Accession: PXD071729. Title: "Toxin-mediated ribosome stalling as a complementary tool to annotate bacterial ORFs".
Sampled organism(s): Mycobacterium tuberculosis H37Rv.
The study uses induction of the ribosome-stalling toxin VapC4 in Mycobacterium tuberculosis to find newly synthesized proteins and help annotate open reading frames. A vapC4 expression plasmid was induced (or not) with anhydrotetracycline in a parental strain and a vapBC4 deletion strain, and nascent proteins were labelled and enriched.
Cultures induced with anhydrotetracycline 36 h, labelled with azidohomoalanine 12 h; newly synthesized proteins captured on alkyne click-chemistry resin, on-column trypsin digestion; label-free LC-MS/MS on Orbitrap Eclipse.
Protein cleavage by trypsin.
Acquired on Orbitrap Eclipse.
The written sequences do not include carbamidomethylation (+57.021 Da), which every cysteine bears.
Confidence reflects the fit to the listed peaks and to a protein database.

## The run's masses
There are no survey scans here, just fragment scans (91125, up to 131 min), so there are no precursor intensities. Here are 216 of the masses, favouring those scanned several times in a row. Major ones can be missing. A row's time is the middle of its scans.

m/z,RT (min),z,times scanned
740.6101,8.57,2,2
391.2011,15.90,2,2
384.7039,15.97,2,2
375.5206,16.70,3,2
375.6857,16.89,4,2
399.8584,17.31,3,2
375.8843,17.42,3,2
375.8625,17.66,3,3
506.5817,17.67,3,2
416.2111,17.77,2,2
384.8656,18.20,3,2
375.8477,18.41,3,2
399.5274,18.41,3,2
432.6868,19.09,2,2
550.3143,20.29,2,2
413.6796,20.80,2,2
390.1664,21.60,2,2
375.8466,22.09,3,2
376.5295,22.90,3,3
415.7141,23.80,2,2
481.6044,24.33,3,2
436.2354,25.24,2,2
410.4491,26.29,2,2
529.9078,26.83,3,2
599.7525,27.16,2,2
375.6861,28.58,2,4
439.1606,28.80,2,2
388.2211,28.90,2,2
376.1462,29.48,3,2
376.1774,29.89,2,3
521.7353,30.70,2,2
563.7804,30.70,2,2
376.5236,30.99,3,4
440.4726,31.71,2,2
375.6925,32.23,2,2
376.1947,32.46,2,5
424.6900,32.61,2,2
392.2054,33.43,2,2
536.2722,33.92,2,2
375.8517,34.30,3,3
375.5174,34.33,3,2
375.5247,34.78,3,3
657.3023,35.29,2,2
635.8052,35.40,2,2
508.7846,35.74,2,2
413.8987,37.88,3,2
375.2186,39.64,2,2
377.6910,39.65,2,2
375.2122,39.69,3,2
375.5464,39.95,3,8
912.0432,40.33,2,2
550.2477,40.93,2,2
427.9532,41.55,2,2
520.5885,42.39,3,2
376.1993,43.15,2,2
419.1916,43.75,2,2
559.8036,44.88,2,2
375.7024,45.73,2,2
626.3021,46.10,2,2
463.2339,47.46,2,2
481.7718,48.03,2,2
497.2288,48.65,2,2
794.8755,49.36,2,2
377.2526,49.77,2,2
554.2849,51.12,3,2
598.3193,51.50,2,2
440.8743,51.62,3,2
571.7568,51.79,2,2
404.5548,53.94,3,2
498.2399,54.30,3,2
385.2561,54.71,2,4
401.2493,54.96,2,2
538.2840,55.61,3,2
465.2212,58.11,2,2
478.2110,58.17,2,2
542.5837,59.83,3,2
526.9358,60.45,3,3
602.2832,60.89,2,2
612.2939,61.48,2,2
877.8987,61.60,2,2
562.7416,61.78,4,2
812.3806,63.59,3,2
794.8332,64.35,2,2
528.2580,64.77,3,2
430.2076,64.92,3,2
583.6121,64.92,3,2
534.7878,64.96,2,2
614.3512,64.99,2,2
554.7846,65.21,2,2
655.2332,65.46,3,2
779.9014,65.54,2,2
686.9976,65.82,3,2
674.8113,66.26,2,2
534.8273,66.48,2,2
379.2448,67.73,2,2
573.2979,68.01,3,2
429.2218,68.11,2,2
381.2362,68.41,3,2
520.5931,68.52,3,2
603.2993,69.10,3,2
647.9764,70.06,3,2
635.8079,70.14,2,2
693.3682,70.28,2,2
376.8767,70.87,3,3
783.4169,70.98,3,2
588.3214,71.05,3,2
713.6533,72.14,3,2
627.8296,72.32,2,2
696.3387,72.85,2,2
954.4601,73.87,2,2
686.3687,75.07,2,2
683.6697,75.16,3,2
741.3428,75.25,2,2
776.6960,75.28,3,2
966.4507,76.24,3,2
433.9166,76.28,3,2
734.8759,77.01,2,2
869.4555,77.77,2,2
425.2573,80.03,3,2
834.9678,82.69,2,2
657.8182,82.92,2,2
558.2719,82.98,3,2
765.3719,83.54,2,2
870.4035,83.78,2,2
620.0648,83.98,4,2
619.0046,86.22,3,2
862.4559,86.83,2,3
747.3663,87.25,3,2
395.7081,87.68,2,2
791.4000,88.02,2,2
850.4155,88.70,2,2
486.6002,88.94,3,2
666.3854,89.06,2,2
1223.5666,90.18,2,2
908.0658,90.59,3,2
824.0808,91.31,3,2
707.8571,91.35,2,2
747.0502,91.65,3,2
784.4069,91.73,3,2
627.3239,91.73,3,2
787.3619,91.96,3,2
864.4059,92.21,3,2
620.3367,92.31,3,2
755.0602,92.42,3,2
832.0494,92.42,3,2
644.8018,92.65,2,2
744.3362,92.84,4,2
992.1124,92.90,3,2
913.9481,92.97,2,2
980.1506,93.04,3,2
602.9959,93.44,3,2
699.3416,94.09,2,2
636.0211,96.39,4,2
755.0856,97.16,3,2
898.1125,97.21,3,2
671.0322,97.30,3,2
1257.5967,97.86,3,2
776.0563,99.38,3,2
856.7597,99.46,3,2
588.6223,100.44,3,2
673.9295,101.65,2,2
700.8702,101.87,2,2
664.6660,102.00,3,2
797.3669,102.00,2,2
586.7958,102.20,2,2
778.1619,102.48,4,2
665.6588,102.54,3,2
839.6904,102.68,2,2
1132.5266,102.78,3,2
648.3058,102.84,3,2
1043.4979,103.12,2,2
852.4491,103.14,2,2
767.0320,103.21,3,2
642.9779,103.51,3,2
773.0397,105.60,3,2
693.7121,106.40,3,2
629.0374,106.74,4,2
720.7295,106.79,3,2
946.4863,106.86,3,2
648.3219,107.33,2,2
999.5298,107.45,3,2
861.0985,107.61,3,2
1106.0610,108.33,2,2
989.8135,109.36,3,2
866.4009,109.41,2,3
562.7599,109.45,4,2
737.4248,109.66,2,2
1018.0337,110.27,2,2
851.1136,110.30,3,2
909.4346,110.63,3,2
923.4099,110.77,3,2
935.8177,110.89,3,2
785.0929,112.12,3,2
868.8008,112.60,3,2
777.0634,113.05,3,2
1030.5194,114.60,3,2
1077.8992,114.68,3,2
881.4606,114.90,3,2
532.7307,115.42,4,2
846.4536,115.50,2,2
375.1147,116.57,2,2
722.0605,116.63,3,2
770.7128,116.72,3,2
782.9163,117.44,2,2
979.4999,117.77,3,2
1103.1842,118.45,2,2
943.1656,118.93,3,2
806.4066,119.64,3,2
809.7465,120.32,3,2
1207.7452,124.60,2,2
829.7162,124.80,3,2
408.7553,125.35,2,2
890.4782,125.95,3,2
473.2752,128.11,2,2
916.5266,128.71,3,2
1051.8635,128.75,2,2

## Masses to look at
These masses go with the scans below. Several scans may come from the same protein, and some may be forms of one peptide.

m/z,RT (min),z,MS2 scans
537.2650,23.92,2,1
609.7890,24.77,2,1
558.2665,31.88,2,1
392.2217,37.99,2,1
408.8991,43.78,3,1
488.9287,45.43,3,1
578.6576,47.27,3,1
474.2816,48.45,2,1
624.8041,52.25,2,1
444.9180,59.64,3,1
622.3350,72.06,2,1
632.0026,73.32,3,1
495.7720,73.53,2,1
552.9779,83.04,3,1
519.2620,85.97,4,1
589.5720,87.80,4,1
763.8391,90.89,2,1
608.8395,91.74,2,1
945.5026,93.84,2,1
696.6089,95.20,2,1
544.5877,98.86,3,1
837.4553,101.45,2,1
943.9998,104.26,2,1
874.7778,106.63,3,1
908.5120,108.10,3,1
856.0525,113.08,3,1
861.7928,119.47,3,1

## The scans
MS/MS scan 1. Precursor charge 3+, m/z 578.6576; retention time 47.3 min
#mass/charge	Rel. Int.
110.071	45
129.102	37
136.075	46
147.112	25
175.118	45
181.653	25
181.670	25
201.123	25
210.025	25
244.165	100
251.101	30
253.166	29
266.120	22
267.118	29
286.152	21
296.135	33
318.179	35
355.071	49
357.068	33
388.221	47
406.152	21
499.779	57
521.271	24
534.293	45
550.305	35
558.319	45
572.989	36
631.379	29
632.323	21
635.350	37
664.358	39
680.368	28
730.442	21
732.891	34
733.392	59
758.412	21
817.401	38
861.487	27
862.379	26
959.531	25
Assignments: 175.118 y1, 635.350 y5, 318.179 y5²⁺, 959.531 y9, 558.319 y10²⁺, 664.358 y12²⁺, 732.891 y13²⁺, 388.221 b6²⁺, 550.305 b10²⁺, 680.368 b12²⁺, 521.271 y4-NH3, 253.166 b2-NH3, 758.412 b6-NH3, 201.123 int VT, 110.071 H immonium, 136.075 Y immonium, 733.392 y13²⁺ isotope
First choice: LRHPDRPAGVPYVTR, firm
Source protein: Pyruvate dehydrogenase E1 component (aceE, P9WIS9)

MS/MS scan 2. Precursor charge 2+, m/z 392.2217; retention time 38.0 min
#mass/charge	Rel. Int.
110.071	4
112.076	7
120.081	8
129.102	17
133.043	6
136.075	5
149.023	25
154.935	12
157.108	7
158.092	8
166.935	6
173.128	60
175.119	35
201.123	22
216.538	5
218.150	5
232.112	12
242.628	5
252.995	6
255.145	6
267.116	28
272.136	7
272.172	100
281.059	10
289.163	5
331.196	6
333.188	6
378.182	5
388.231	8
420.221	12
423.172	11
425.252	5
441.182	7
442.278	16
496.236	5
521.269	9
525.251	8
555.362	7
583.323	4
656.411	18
Assignments: 175.119 y1, 272.172 y2, 242.628 y4²⁺, 583.323 y5, 201.123 b2, 157.108 y1-H2O, 158.092 y1-NH3, 255.145 y2-NH3, 333.188 y6-NH3²⁺, 173.128 a2
First choice: TVVPDPR, good
Source protein: Lipoprotein LpqB (lpqB, P9WK37)

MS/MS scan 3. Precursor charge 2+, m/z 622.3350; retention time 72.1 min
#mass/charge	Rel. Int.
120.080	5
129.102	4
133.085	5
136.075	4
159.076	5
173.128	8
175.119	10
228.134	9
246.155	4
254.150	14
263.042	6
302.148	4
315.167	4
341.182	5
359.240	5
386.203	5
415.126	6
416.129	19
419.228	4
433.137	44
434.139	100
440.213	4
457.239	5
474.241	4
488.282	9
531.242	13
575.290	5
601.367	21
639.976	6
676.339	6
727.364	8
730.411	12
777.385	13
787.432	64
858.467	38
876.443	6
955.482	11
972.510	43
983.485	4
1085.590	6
Assignments: 175.119 y1, 246.155 y2, 359.240 y3, 488.282 y4, 601.367 y5, 730.411 y6, 787.432 y7, 858.467 y8, 972.510 y9, 1085.590 y10, 159.076 b2, 386.203 b4, 457.239 b5, 955.482 y9-NH3, 254.150 b3-H2O, 440.213 b5-NH3, 228.134 int LN, 315.167 int SLN
First choice: ASLNAGELELAR, firm
Source protein: 8-amino-7-oxononanoate synthase 1 (bioF1, P9WQ87)

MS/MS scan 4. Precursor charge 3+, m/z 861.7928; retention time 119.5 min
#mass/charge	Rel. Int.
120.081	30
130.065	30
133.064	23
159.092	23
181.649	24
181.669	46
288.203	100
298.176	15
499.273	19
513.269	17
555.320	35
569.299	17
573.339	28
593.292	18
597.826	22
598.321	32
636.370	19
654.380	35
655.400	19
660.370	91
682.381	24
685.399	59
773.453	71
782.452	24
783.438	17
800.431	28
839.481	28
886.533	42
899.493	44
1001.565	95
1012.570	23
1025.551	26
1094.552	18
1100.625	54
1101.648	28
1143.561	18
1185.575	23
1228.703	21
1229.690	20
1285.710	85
Assignments: 288.203 y2, 573.339 y5, 660.370 y6, 773.453 y7, 886.533 y8, 1001.565 y9, 1100.625 y10, 1228.703 y12, 1285.710 y13, 555.320 b6, 654.380 b7, 782.452 b8, 1025.551 b10, 1185.575 b11, 636.370 b7-H2O, 159.092 W immonium
First choice: TPTIAAVQGWCIGGAVDLISAVDIR, firm
Source protein: Possible enoyl-CoA hydratase EchA21 (Enoyl hydrase) (Unsaturated acyl-CoA hydratase) (Crotonase) (echA21, P75019)

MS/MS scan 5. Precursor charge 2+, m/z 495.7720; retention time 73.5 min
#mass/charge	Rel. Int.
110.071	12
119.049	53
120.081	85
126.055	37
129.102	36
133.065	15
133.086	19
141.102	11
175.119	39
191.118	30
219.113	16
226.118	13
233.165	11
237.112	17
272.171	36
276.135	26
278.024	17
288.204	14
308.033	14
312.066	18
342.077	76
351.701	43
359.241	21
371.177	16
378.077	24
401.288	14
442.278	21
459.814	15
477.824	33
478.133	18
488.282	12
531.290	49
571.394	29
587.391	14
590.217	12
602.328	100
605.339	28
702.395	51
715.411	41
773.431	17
Assignments: 175.119 y1, 288.204 y2, 359.241 y3, 531.290 y5, 602.328 y6, 715.411 y7, 276.135 b3, 120.081 F immonium
First choice: AGFLAGDALR, firm
Source protein: Glycerol-3-phosphate dehydrogenase 1 (glpD1, P9WN81)
Probably co-isolated: AFAPYGLPR/2 at m/z 496.27, with 219.113 b2, 272.171 y2, 442.278 y4, 605.339 y5, 702.395 y6, 773.431 y7

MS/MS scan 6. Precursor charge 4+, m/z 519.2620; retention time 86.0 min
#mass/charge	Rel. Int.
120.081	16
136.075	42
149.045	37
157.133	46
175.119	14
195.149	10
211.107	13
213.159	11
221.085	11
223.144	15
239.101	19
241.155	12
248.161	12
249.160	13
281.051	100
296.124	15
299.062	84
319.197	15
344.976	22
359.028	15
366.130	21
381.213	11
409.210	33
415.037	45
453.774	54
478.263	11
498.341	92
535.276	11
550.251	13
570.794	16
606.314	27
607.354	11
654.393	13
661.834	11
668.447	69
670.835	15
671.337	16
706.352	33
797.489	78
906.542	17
Assignments: 248.161 y2, 319.197 y3, 654.393 y6, 535.276 y9²⁺, 570.794 y10²⁺, 606.314 y11²⁺, 670.835 y12²⁺, 706.352 y13²⁺, 550.251 b5, 661.834 y12-H2O²⁺, 157.133 a2, 366.130 int SDY, 136.075 Y immonium, 671.337 y12²⁺ isotope
First choice: AISDYLAEAADYHHVVATK, firm
Source protein: Nicotinamidase/pyrazinamidase (pncA, I6XD65)

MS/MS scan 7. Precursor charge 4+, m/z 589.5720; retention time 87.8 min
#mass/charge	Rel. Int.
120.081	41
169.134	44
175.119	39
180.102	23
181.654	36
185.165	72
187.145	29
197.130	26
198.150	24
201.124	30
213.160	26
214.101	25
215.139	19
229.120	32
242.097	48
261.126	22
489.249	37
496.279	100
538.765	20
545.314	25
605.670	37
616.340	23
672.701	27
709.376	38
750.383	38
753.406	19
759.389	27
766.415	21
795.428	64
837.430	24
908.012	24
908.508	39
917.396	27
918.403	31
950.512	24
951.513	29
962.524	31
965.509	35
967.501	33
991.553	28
Assignments: 175.119 y1, 545.314 y5, 616.340 y6, 753.406 y7, 766.415 y14²⁺, 605.670 y16³⁺, 213.160 b2, 962.524 b8-H2O, 185.165 a2
First choice: VLQAEPWRPQAVLNHAGELAR, good
Source protein: 8-amino-7-oxononanoate synthase 1 (bioF1, P9WQ87)

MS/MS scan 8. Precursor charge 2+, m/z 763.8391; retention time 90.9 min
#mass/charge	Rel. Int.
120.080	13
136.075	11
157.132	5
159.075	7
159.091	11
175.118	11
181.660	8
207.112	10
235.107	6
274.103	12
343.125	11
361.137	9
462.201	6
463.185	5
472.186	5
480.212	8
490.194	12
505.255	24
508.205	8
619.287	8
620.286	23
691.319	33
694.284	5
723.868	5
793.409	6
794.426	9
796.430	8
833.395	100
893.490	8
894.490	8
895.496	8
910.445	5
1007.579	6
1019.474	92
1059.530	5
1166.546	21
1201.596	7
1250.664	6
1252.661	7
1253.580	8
Assignments: 175.118 y1, 505.255 y4, 620.286 y5, 691.319 y6, 833.395 y8, 1019.474 y9, 1166.546 y10, 1253.580 y11, 159.075 b2, 274.103 b3, 361.137 b4, 508.205 b5, 694.284 b6, 343.125 b4-H2O, 490.194 b5-H2O, 480.212 a5, 207.112 int SF-CO, 235.107 int SF, 120.080 F immonium, 159.091 W immonium
First choice: TGDSFWAAADQMAR, firm
Source protein: Pyruvate dehydrogenase E1 component (aceE, P9WIS9)

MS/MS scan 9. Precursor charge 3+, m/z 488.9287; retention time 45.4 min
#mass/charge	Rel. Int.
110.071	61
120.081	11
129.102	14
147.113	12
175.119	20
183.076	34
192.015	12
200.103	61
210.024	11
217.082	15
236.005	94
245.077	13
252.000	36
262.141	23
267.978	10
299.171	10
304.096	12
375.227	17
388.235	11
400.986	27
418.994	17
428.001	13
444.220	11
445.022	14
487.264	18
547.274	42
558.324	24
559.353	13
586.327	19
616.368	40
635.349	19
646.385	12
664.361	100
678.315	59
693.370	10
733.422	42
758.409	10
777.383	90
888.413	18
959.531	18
Relative to scan 1, the neutral mass is about 269.19 Da lighter. Shared peaks include that scan's y1, y5, y9, y10²⁺ and y12²⁺.
Assignments: 175.119 y1, 635.349 y5, 959.531 y9, 558.324 y10²⁺, 664.361 y12²⁺, 110.071 H immonium
First choice: HPDRPAGVPYVTR, good
Source protein: Pyruvate dehydrogenase E1 component (aceE, P9WIS9)

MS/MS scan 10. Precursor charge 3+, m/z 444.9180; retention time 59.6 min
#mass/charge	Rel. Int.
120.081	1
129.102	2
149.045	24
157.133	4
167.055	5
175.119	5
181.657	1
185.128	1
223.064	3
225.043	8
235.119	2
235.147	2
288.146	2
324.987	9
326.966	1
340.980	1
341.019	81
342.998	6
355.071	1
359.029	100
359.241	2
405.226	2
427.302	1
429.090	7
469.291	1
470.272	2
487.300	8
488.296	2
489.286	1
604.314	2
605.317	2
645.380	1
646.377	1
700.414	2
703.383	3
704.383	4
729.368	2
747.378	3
Assignments: 175.119 y1, 359.241 y3, 487.300 y4, 700.414 y7, 235.119 b2, 405.226 b4, 747.378 b8, 469.291 y4-H2O, 470.272 y4-NH3, 288.146 b3-H2O, 729.368 b8-H2O
First choice: HPAVIDGGVQALR, good
Source protein: 8-amino-7-oxononanoate synthase 1 (bioF1, P9WQ87)

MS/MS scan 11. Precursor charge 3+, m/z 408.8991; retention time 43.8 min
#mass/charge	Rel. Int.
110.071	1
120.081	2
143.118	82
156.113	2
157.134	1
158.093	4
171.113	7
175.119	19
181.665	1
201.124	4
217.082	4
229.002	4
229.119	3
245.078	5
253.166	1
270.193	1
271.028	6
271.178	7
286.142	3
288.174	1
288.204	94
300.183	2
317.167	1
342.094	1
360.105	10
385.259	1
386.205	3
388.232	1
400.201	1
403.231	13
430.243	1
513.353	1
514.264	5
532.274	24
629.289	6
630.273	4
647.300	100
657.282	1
Assignments: 175.119 y1, 288.204 y2, 385.259 y3, 513.353 y4, 158.093 y1-NH3, 270.193 y2-H2O, 271.178 y2-NH3, 403.231 parent-NH3³⁺, 110.071 H immonium, 120.081 F immonium
First choice: LQADFHKPLR, tentative
Source protein: Uncharacterized protein (Rv1748, P72005), if the peptide is right

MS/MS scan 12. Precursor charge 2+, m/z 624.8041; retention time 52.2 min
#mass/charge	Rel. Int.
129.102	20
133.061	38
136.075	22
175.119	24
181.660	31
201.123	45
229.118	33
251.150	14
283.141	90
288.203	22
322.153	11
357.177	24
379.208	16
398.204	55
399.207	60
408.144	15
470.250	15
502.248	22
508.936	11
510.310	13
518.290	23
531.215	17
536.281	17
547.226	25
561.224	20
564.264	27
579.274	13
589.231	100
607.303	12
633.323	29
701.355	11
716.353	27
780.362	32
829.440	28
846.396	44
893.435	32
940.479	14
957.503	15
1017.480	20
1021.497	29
Assignments: none
First choice: no confident match

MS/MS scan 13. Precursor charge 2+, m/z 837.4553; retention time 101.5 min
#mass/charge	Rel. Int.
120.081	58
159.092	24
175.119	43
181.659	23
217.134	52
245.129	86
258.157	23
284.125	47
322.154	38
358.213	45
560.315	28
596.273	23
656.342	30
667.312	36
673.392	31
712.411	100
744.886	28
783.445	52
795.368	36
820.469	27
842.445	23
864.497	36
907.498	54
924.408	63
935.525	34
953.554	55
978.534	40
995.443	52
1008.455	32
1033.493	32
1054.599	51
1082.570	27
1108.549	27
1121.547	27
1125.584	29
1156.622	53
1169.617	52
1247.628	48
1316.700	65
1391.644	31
Assignments: 175.119 y1, 712.411 y8, 783.445 y9, 953.554 y11, 1054.599 y12, 1169.617 y13, 1316.700 y14, 245.129 b2, 358.213 b3, 217.134 a2, 120.081 F immonium
First choice: PFIFDTGLAPAAVGAAR, firm
Source protein: 8-amino-7-oxononanoate synthase 1 (bioF1, P9WQ87)

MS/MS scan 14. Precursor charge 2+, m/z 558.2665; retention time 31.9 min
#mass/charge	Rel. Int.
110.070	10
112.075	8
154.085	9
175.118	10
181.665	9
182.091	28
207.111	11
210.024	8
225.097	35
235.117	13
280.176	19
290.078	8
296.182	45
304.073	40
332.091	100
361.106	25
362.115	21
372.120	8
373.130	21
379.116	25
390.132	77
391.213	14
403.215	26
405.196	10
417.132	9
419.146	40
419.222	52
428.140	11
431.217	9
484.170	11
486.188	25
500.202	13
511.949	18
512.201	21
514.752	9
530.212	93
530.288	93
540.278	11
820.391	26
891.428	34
Assignments: 175.118 y1, 820.391 y7, 891.428 y8, 514.752 y9²⁺, 225.097 b2, 110.070 H immonium
First choice: SHASLVDACR, good
Source protein: 8-amino-7-oxononanoate synthase 1 (bioF1, P9WQ87)

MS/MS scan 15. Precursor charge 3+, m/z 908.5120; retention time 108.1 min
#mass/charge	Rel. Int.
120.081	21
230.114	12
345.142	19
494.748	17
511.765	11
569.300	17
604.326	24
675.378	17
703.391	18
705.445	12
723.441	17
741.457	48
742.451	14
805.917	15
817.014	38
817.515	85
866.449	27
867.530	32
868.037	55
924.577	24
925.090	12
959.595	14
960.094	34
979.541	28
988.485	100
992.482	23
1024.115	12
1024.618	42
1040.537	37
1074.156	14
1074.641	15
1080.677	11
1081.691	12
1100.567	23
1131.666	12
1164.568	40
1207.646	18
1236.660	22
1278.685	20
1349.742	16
Assignments: none
First choice: no confident match

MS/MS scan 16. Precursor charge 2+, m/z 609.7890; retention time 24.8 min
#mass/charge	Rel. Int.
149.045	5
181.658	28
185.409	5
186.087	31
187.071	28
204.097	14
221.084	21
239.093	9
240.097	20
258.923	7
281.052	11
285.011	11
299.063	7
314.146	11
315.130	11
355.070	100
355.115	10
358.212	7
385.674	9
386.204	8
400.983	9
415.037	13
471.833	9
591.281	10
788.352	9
Assignments: 204.097 y2, 386.204 b4, 788.352 b9, 186.087 y2-H2O, 187.071 y2-NH3, 314.146 y3-H2O, 315.130 y3-NH3
First choice: ISNAGGSNSVQQG, good
Source protein: Possible conserved membrane protein (Rv0314c, O07241)

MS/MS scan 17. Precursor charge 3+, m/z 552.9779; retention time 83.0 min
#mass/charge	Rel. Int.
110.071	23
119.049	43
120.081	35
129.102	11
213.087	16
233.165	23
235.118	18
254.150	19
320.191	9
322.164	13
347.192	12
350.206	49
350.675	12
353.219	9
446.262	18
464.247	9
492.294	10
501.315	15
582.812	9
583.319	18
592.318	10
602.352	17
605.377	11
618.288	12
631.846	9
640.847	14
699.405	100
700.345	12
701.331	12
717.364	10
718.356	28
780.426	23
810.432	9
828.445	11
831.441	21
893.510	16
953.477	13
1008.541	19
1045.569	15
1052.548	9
Assignments: 501.315 y5, 953.477 y9, 1052.548 y10, 583.319 y11²⁺, 492.294 b5, 605.377 b6, 110.071 H immonium
First choice: HGALLLVDEAHGLGVR, good
Source protein: 8-amino-7-oxononanoate synthase 1 (bioF1, P9WQ87)
Probably co-isolated: QIAFNSGLEPGVVAEK/3 at m/z 553.63, with 347.192 y3, 446.262 y4, 602.352 y6, 699.405 y7, 718.356 b7, 828.445 y8, 831.441 b8

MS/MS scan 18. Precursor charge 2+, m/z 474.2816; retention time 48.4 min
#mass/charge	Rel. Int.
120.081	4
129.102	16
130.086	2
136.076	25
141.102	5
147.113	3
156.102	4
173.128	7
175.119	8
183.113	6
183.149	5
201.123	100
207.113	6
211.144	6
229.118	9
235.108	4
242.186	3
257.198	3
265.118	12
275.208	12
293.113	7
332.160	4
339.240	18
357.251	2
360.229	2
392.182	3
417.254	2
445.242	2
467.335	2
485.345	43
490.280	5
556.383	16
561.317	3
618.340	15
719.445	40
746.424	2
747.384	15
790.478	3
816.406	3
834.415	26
Assignments: 147.113 y1, 275.208 y2, 485.345 y4, 556.383 y5, 719.445 y6, 360.229 y6²⁺, 229.118 b2, 392.182 b3, 129.102 y1-H2O, 130.086 y1-NH3, 257.198 y2-H2O, 467.335 y4-H2O, 201.123 a2, 183.149 int PL-CO, 207.113 int YA-CO, 211.144 int PL, 235.108 int YA, 242.186 int LK, 332.160 int YAP, 339.240 int PLK, 445.242 int IYAP, 136.076 Y immonium
First choice: DIYAPLKK, firm
Source protein: Pyruvate dehydrogenase E1 component (aceE, P9WIS9)
Probably co-isolated: ISEGAAMIR/2 at m/z 474.25, with 175.119 y1, 490.280 y4, 561.317 y5, 618.340 y6, 747.384 y7, 834.415 y8

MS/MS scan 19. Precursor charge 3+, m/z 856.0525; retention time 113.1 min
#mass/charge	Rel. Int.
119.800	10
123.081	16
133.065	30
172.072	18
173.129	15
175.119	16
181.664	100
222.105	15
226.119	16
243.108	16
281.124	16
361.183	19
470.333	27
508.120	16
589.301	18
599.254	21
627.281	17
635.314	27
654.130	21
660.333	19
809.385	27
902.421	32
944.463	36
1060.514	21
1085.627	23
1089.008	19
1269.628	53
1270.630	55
Assignments: 175.119 y1, 361.183 y3, 589.301 y5, 660.333 y6, 944.463 y8, 1269.628 y11, 635.314 y11²⁺, 172.072 b2, 243.108 b3, 599.254 b7, 226.119 int GPA, 1270.630 y11 isotope
First choice: GNAMGPAFWSEM(+15.99)PEVFHALDADR picked at isotope +2, tentative; or GNAM(+15.99)GPAFWSEMPEVFHALDADR picked at isotope +2, tentative
Source protein: Possible enoyl-CoA hydratase EchA21 (Enoyl hydrase) (Unsaturated acyl-CoA hydratase) (Crotonase) (echA21, P75019)

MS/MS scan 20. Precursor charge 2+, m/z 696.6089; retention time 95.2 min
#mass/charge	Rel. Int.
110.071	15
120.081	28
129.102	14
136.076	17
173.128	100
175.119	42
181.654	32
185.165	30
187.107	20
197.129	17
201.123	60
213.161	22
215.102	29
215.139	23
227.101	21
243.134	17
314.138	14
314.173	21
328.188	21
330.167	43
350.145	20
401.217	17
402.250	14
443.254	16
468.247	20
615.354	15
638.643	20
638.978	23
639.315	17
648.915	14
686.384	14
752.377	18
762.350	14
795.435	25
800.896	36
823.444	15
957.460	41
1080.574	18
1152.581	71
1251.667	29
Assignments: none
First choice: no peptide assigned

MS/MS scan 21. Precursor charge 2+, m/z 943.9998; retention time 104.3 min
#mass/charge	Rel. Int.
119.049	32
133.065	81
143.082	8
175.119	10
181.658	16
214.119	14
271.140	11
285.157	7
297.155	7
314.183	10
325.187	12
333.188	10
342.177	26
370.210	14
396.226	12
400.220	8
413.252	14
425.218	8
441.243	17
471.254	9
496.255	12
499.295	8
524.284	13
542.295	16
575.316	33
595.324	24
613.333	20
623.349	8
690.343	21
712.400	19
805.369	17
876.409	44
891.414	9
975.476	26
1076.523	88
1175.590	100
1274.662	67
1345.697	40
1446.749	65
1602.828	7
Assignments: 175.119 y1, 333.188 y3, 575.316 y5, 690.343 y6, 805.369 y7, 876.409 y8, 975.476 y9, 1076.523 y10, 1175.590 y11, 1274.662 y12, 1345.697 y13, 1446.749 y14, 1602.828 y16, 143.082 b2, 214.119 b3, 285.157 b4, 342.177 b5, 441.243 b6, 542.295 b7, 613.333 b8, 712.400 b9, 524.284 b7-H2O, 595.324 b8-H2O, 314.183 a5, 413.252 a6, 271.140 int AAAG
First choice: AAAAGVTAVVTVADDLESAR, good
Source protein: Uncharacterized metal-dependent hydrolase TatD (tatD, O08343)

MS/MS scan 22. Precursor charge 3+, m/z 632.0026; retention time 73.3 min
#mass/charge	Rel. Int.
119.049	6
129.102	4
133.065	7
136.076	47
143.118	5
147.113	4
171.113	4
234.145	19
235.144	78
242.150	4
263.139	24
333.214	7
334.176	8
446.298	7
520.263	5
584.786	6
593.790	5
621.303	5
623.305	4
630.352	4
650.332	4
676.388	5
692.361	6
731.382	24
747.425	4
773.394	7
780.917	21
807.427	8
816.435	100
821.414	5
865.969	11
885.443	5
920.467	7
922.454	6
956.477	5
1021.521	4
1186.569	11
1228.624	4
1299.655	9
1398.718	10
Assignments: 147.113 y1, 234.145 y2, 333.214 y3, 446.298 y4, 676.388 y6, 747.425 y7, 630.352 y11²⁺, 731.382 y13²⁺, 780.917 y14²⁺, 816.435 y15²⁺, 865.969 y16²⁺, 263.139 b2, 334.176 b3, 129.102 y1-H2O, 807.427 y15-H2O²⁺, 773.394 b7-H2O, 235.144 a2, 143.118 int VA-CO, 171.113 int VA, 242.150 int QL, 136.076 Y immonium
First choice: YVAVSDRDQLATELVSK, firm
Source protein: Lipoprotein LpqB (lpqB, P9WK37)

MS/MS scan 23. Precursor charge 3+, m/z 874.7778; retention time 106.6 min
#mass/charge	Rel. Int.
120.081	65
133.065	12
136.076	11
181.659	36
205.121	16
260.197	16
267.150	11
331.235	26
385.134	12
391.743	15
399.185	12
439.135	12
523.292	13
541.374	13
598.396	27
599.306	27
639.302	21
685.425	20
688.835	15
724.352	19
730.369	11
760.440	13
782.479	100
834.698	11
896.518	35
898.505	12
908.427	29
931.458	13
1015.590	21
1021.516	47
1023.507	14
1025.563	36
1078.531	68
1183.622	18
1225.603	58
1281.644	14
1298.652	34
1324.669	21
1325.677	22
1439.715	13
Assignments: 260.197 y2, 331.235 y3, 541.374 y5, 598.396 y6, 685.425 y7, 782.479 y8, 391.743 y8²⁺, 896.518 y9, 1025.563 y10, 1183.622 y12, 1298.652 y13, 908.427 b7, 1021.516 b8, 1078.531 b9, 1225.603 b10, 1324.669 b11, 1439.715 b12, 1281.644 y13-NH3, 267.150 a2, 523.292 int PSGPIA, 120.081 F immonium, 1325.677 b11 isotope
First choice: FFDNRDLLGFVDGTENPSGPIAIK, firm
Source protein: Dye-decolorizing peroxidase (dyp, I6Y4U9)

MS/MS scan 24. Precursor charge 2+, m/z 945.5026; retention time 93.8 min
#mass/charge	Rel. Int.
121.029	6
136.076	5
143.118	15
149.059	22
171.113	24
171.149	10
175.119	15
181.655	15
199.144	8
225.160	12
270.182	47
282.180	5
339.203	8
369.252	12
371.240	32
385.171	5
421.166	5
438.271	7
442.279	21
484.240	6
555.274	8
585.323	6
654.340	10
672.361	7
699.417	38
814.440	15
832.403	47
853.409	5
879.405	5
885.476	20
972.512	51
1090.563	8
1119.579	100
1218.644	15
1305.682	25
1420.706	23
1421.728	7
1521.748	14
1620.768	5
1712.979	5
Assignments: 175.119 y1, 371.240 y3, 442.279 y4, 699.417 y7, 814.440 y8, 885.476 y9, 972.512 y10, 1119.579 y11, 1218.644 y12, 1305.682 y13, 1420.706 y14, 1521.748 y15, 171.113 b2, 270.182 b3, 369.252 b4, 585.323 b6, 672.361 b7, 654.340 b7-H2O, 143.118 a2, 171.149 int VV-CO, 199.144 int VV, 282.180 int LAP
First choice: AVVVTDSVFSADGSLAPVR, firm
Source protein: 8-amino-7-oxononanoate synthase 1 (bioF1, P9WQ87)

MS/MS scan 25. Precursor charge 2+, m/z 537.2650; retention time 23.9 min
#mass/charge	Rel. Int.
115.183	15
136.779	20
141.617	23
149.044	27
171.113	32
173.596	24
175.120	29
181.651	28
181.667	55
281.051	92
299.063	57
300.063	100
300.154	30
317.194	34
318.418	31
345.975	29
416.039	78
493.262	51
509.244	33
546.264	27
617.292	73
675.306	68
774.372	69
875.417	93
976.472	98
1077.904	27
Assignments: 175.120 y1, 317.194 y3, 546.264 y5, 675.306 y6, 774.372 y7, 875.417 y8, 976.472 y9, 300.154 b3, 171.113 a2
First choice: PTTVENDAAR, firm
Source protein: Uncharacterized protein (Rv1748, P72005)

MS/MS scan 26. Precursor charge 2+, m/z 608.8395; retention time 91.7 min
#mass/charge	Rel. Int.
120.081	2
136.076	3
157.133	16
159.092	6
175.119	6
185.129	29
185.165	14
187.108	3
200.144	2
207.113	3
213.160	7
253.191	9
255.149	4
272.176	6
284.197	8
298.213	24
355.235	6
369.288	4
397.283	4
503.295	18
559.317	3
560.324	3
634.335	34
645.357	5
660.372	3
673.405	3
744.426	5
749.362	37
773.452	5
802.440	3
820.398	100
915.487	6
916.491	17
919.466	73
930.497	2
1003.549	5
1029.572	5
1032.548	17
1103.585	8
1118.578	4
Assignments: 175.119 y1, 503.295 y5, 634.335 y6, 749.362 y7, 820.398 y8, 919.466 y9, 1032.548 y10, 1103.585 y11, 185.129 b2, 298.213 b3, 397.283 b4, 157.133 a2, 369.288 a4, 185.165 int IV-CO, 213.160 int IV, 284.197 int AIV, 355.235 int AIVA
First choice: LAIVADMGSLAR, firm
Source protein: Possible enoyl-CoA hydratase EchA21 (Enoyl hydrase) (Unsaturated acyl-CoA hydratase) (Crotonase) (echA21, P75019)
Probably co-isolated: VDTEIDWVIK/2 at m/z 609.32, with 660.372 y5, 773.452 y6, 1003.549 y8, 1118.578 y9

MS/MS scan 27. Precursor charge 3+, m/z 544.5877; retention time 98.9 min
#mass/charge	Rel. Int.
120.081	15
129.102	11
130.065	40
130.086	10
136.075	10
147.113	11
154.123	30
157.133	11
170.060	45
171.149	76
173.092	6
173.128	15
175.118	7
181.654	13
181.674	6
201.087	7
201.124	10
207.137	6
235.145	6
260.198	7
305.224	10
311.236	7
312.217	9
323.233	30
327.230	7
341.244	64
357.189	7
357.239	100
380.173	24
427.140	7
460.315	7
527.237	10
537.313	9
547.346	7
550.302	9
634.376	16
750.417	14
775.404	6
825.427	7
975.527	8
Assignments: none
First choice: unassigned

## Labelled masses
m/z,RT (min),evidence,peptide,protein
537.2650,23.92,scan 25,PTTVENDAAR,Uncharacterized protein (P72005)
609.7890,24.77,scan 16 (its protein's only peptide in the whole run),ISNAGGSNSVQQG,Possible conserved membrane protein (O07241) (rests on one peptide)
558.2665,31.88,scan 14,SHASLVDACR,bioF1
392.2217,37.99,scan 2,TVVPDPR,lpqB
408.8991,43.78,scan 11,LQADFHKPLR (uncertain),"Uncharacterized protein (P72005), if the peptide is right"
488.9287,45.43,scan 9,HPDRPAGVPYVTR,aceE
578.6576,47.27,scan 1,LRHPDRPAGVPYVTR,aceE
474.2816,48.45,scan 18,DIYAPLKK,aceE
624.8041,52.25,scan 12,unassigned,-
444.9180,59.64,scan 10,HPAVIDGGVQALR,bioF1
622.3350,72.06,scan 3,ASLNAGELELAR,bioF1
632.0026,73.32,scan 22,YVAVSDRDQLATELVSK,lpqB
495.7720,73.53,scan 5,AGFLAGDALR,glpD1
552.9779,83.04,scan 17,HGALLLVDEAHGLGVR,bioF1
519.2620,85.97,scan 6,AISDYLAEAADYHHVVATK,pncA
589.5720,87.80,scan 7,VLQAEPWRPQAVLNHAGELAR,bioF1
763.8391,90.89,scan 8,TGDSFWAAADQMAR,aceE
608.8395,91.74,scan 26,LAIVADMGSLAR,echA21
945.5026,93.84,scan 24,AVVVTDSVFSADGSLAPVR,bioF1
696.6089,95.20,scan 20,unassigned,-
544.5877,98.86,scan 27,unassigned,-
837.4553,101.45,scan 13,PFIFDTGLAPAAVGAAR,bioF1
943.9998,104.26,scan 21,AAAAGVTAVVTVADDLESAR,tatD
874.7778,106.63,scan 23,FFDNRDLLGFVDGTENPSGPIAIK,dyp
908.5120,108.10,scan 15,unassigned,-
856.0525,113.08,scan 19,GNAMGPAFWSEM(+15.99)PEVFHALDADR picked at isotope +2 (site uncertain),echA21
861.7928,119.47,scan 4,TPTIAAVQGWCIGGAVDLISAVDIR,echA21

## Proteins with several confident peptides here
- Scans 1, 8, 9 and 18: 4 peptides of Pyruvate dehydrogenase E1 component (aceE, P9WIS9). These scans cover residues 512-519, 641-654 and 812-826 of its 930 residues.
- Scans 2 and 22: 2 peptides of Lipoprotein LpqB (lpqB, P9WK37). These scans cover residues 182-205 of its 587 residues.
- Scans 3, 7, 10, 13, 14, 17 and 24: 7 peptides of 8-amino-7-oxononanoate synthase 1 (bioF1, P9WQ87). These scans cover residues 56-68, 133-142, 171-189, 198-213, 264-280, 285-305 and 363-374 of its 386 residues.
- Scans 4, 19 and 26: 3 peptides of Possible enoyl-CoA hydratase EchA21 (Enoyl hydrase) (Unsaturated acyl-CoA hydratase) (Crotonase) (echA21, P75019). These scans cover residues 27-49, 111-135 and 150-161 of its 274 residues.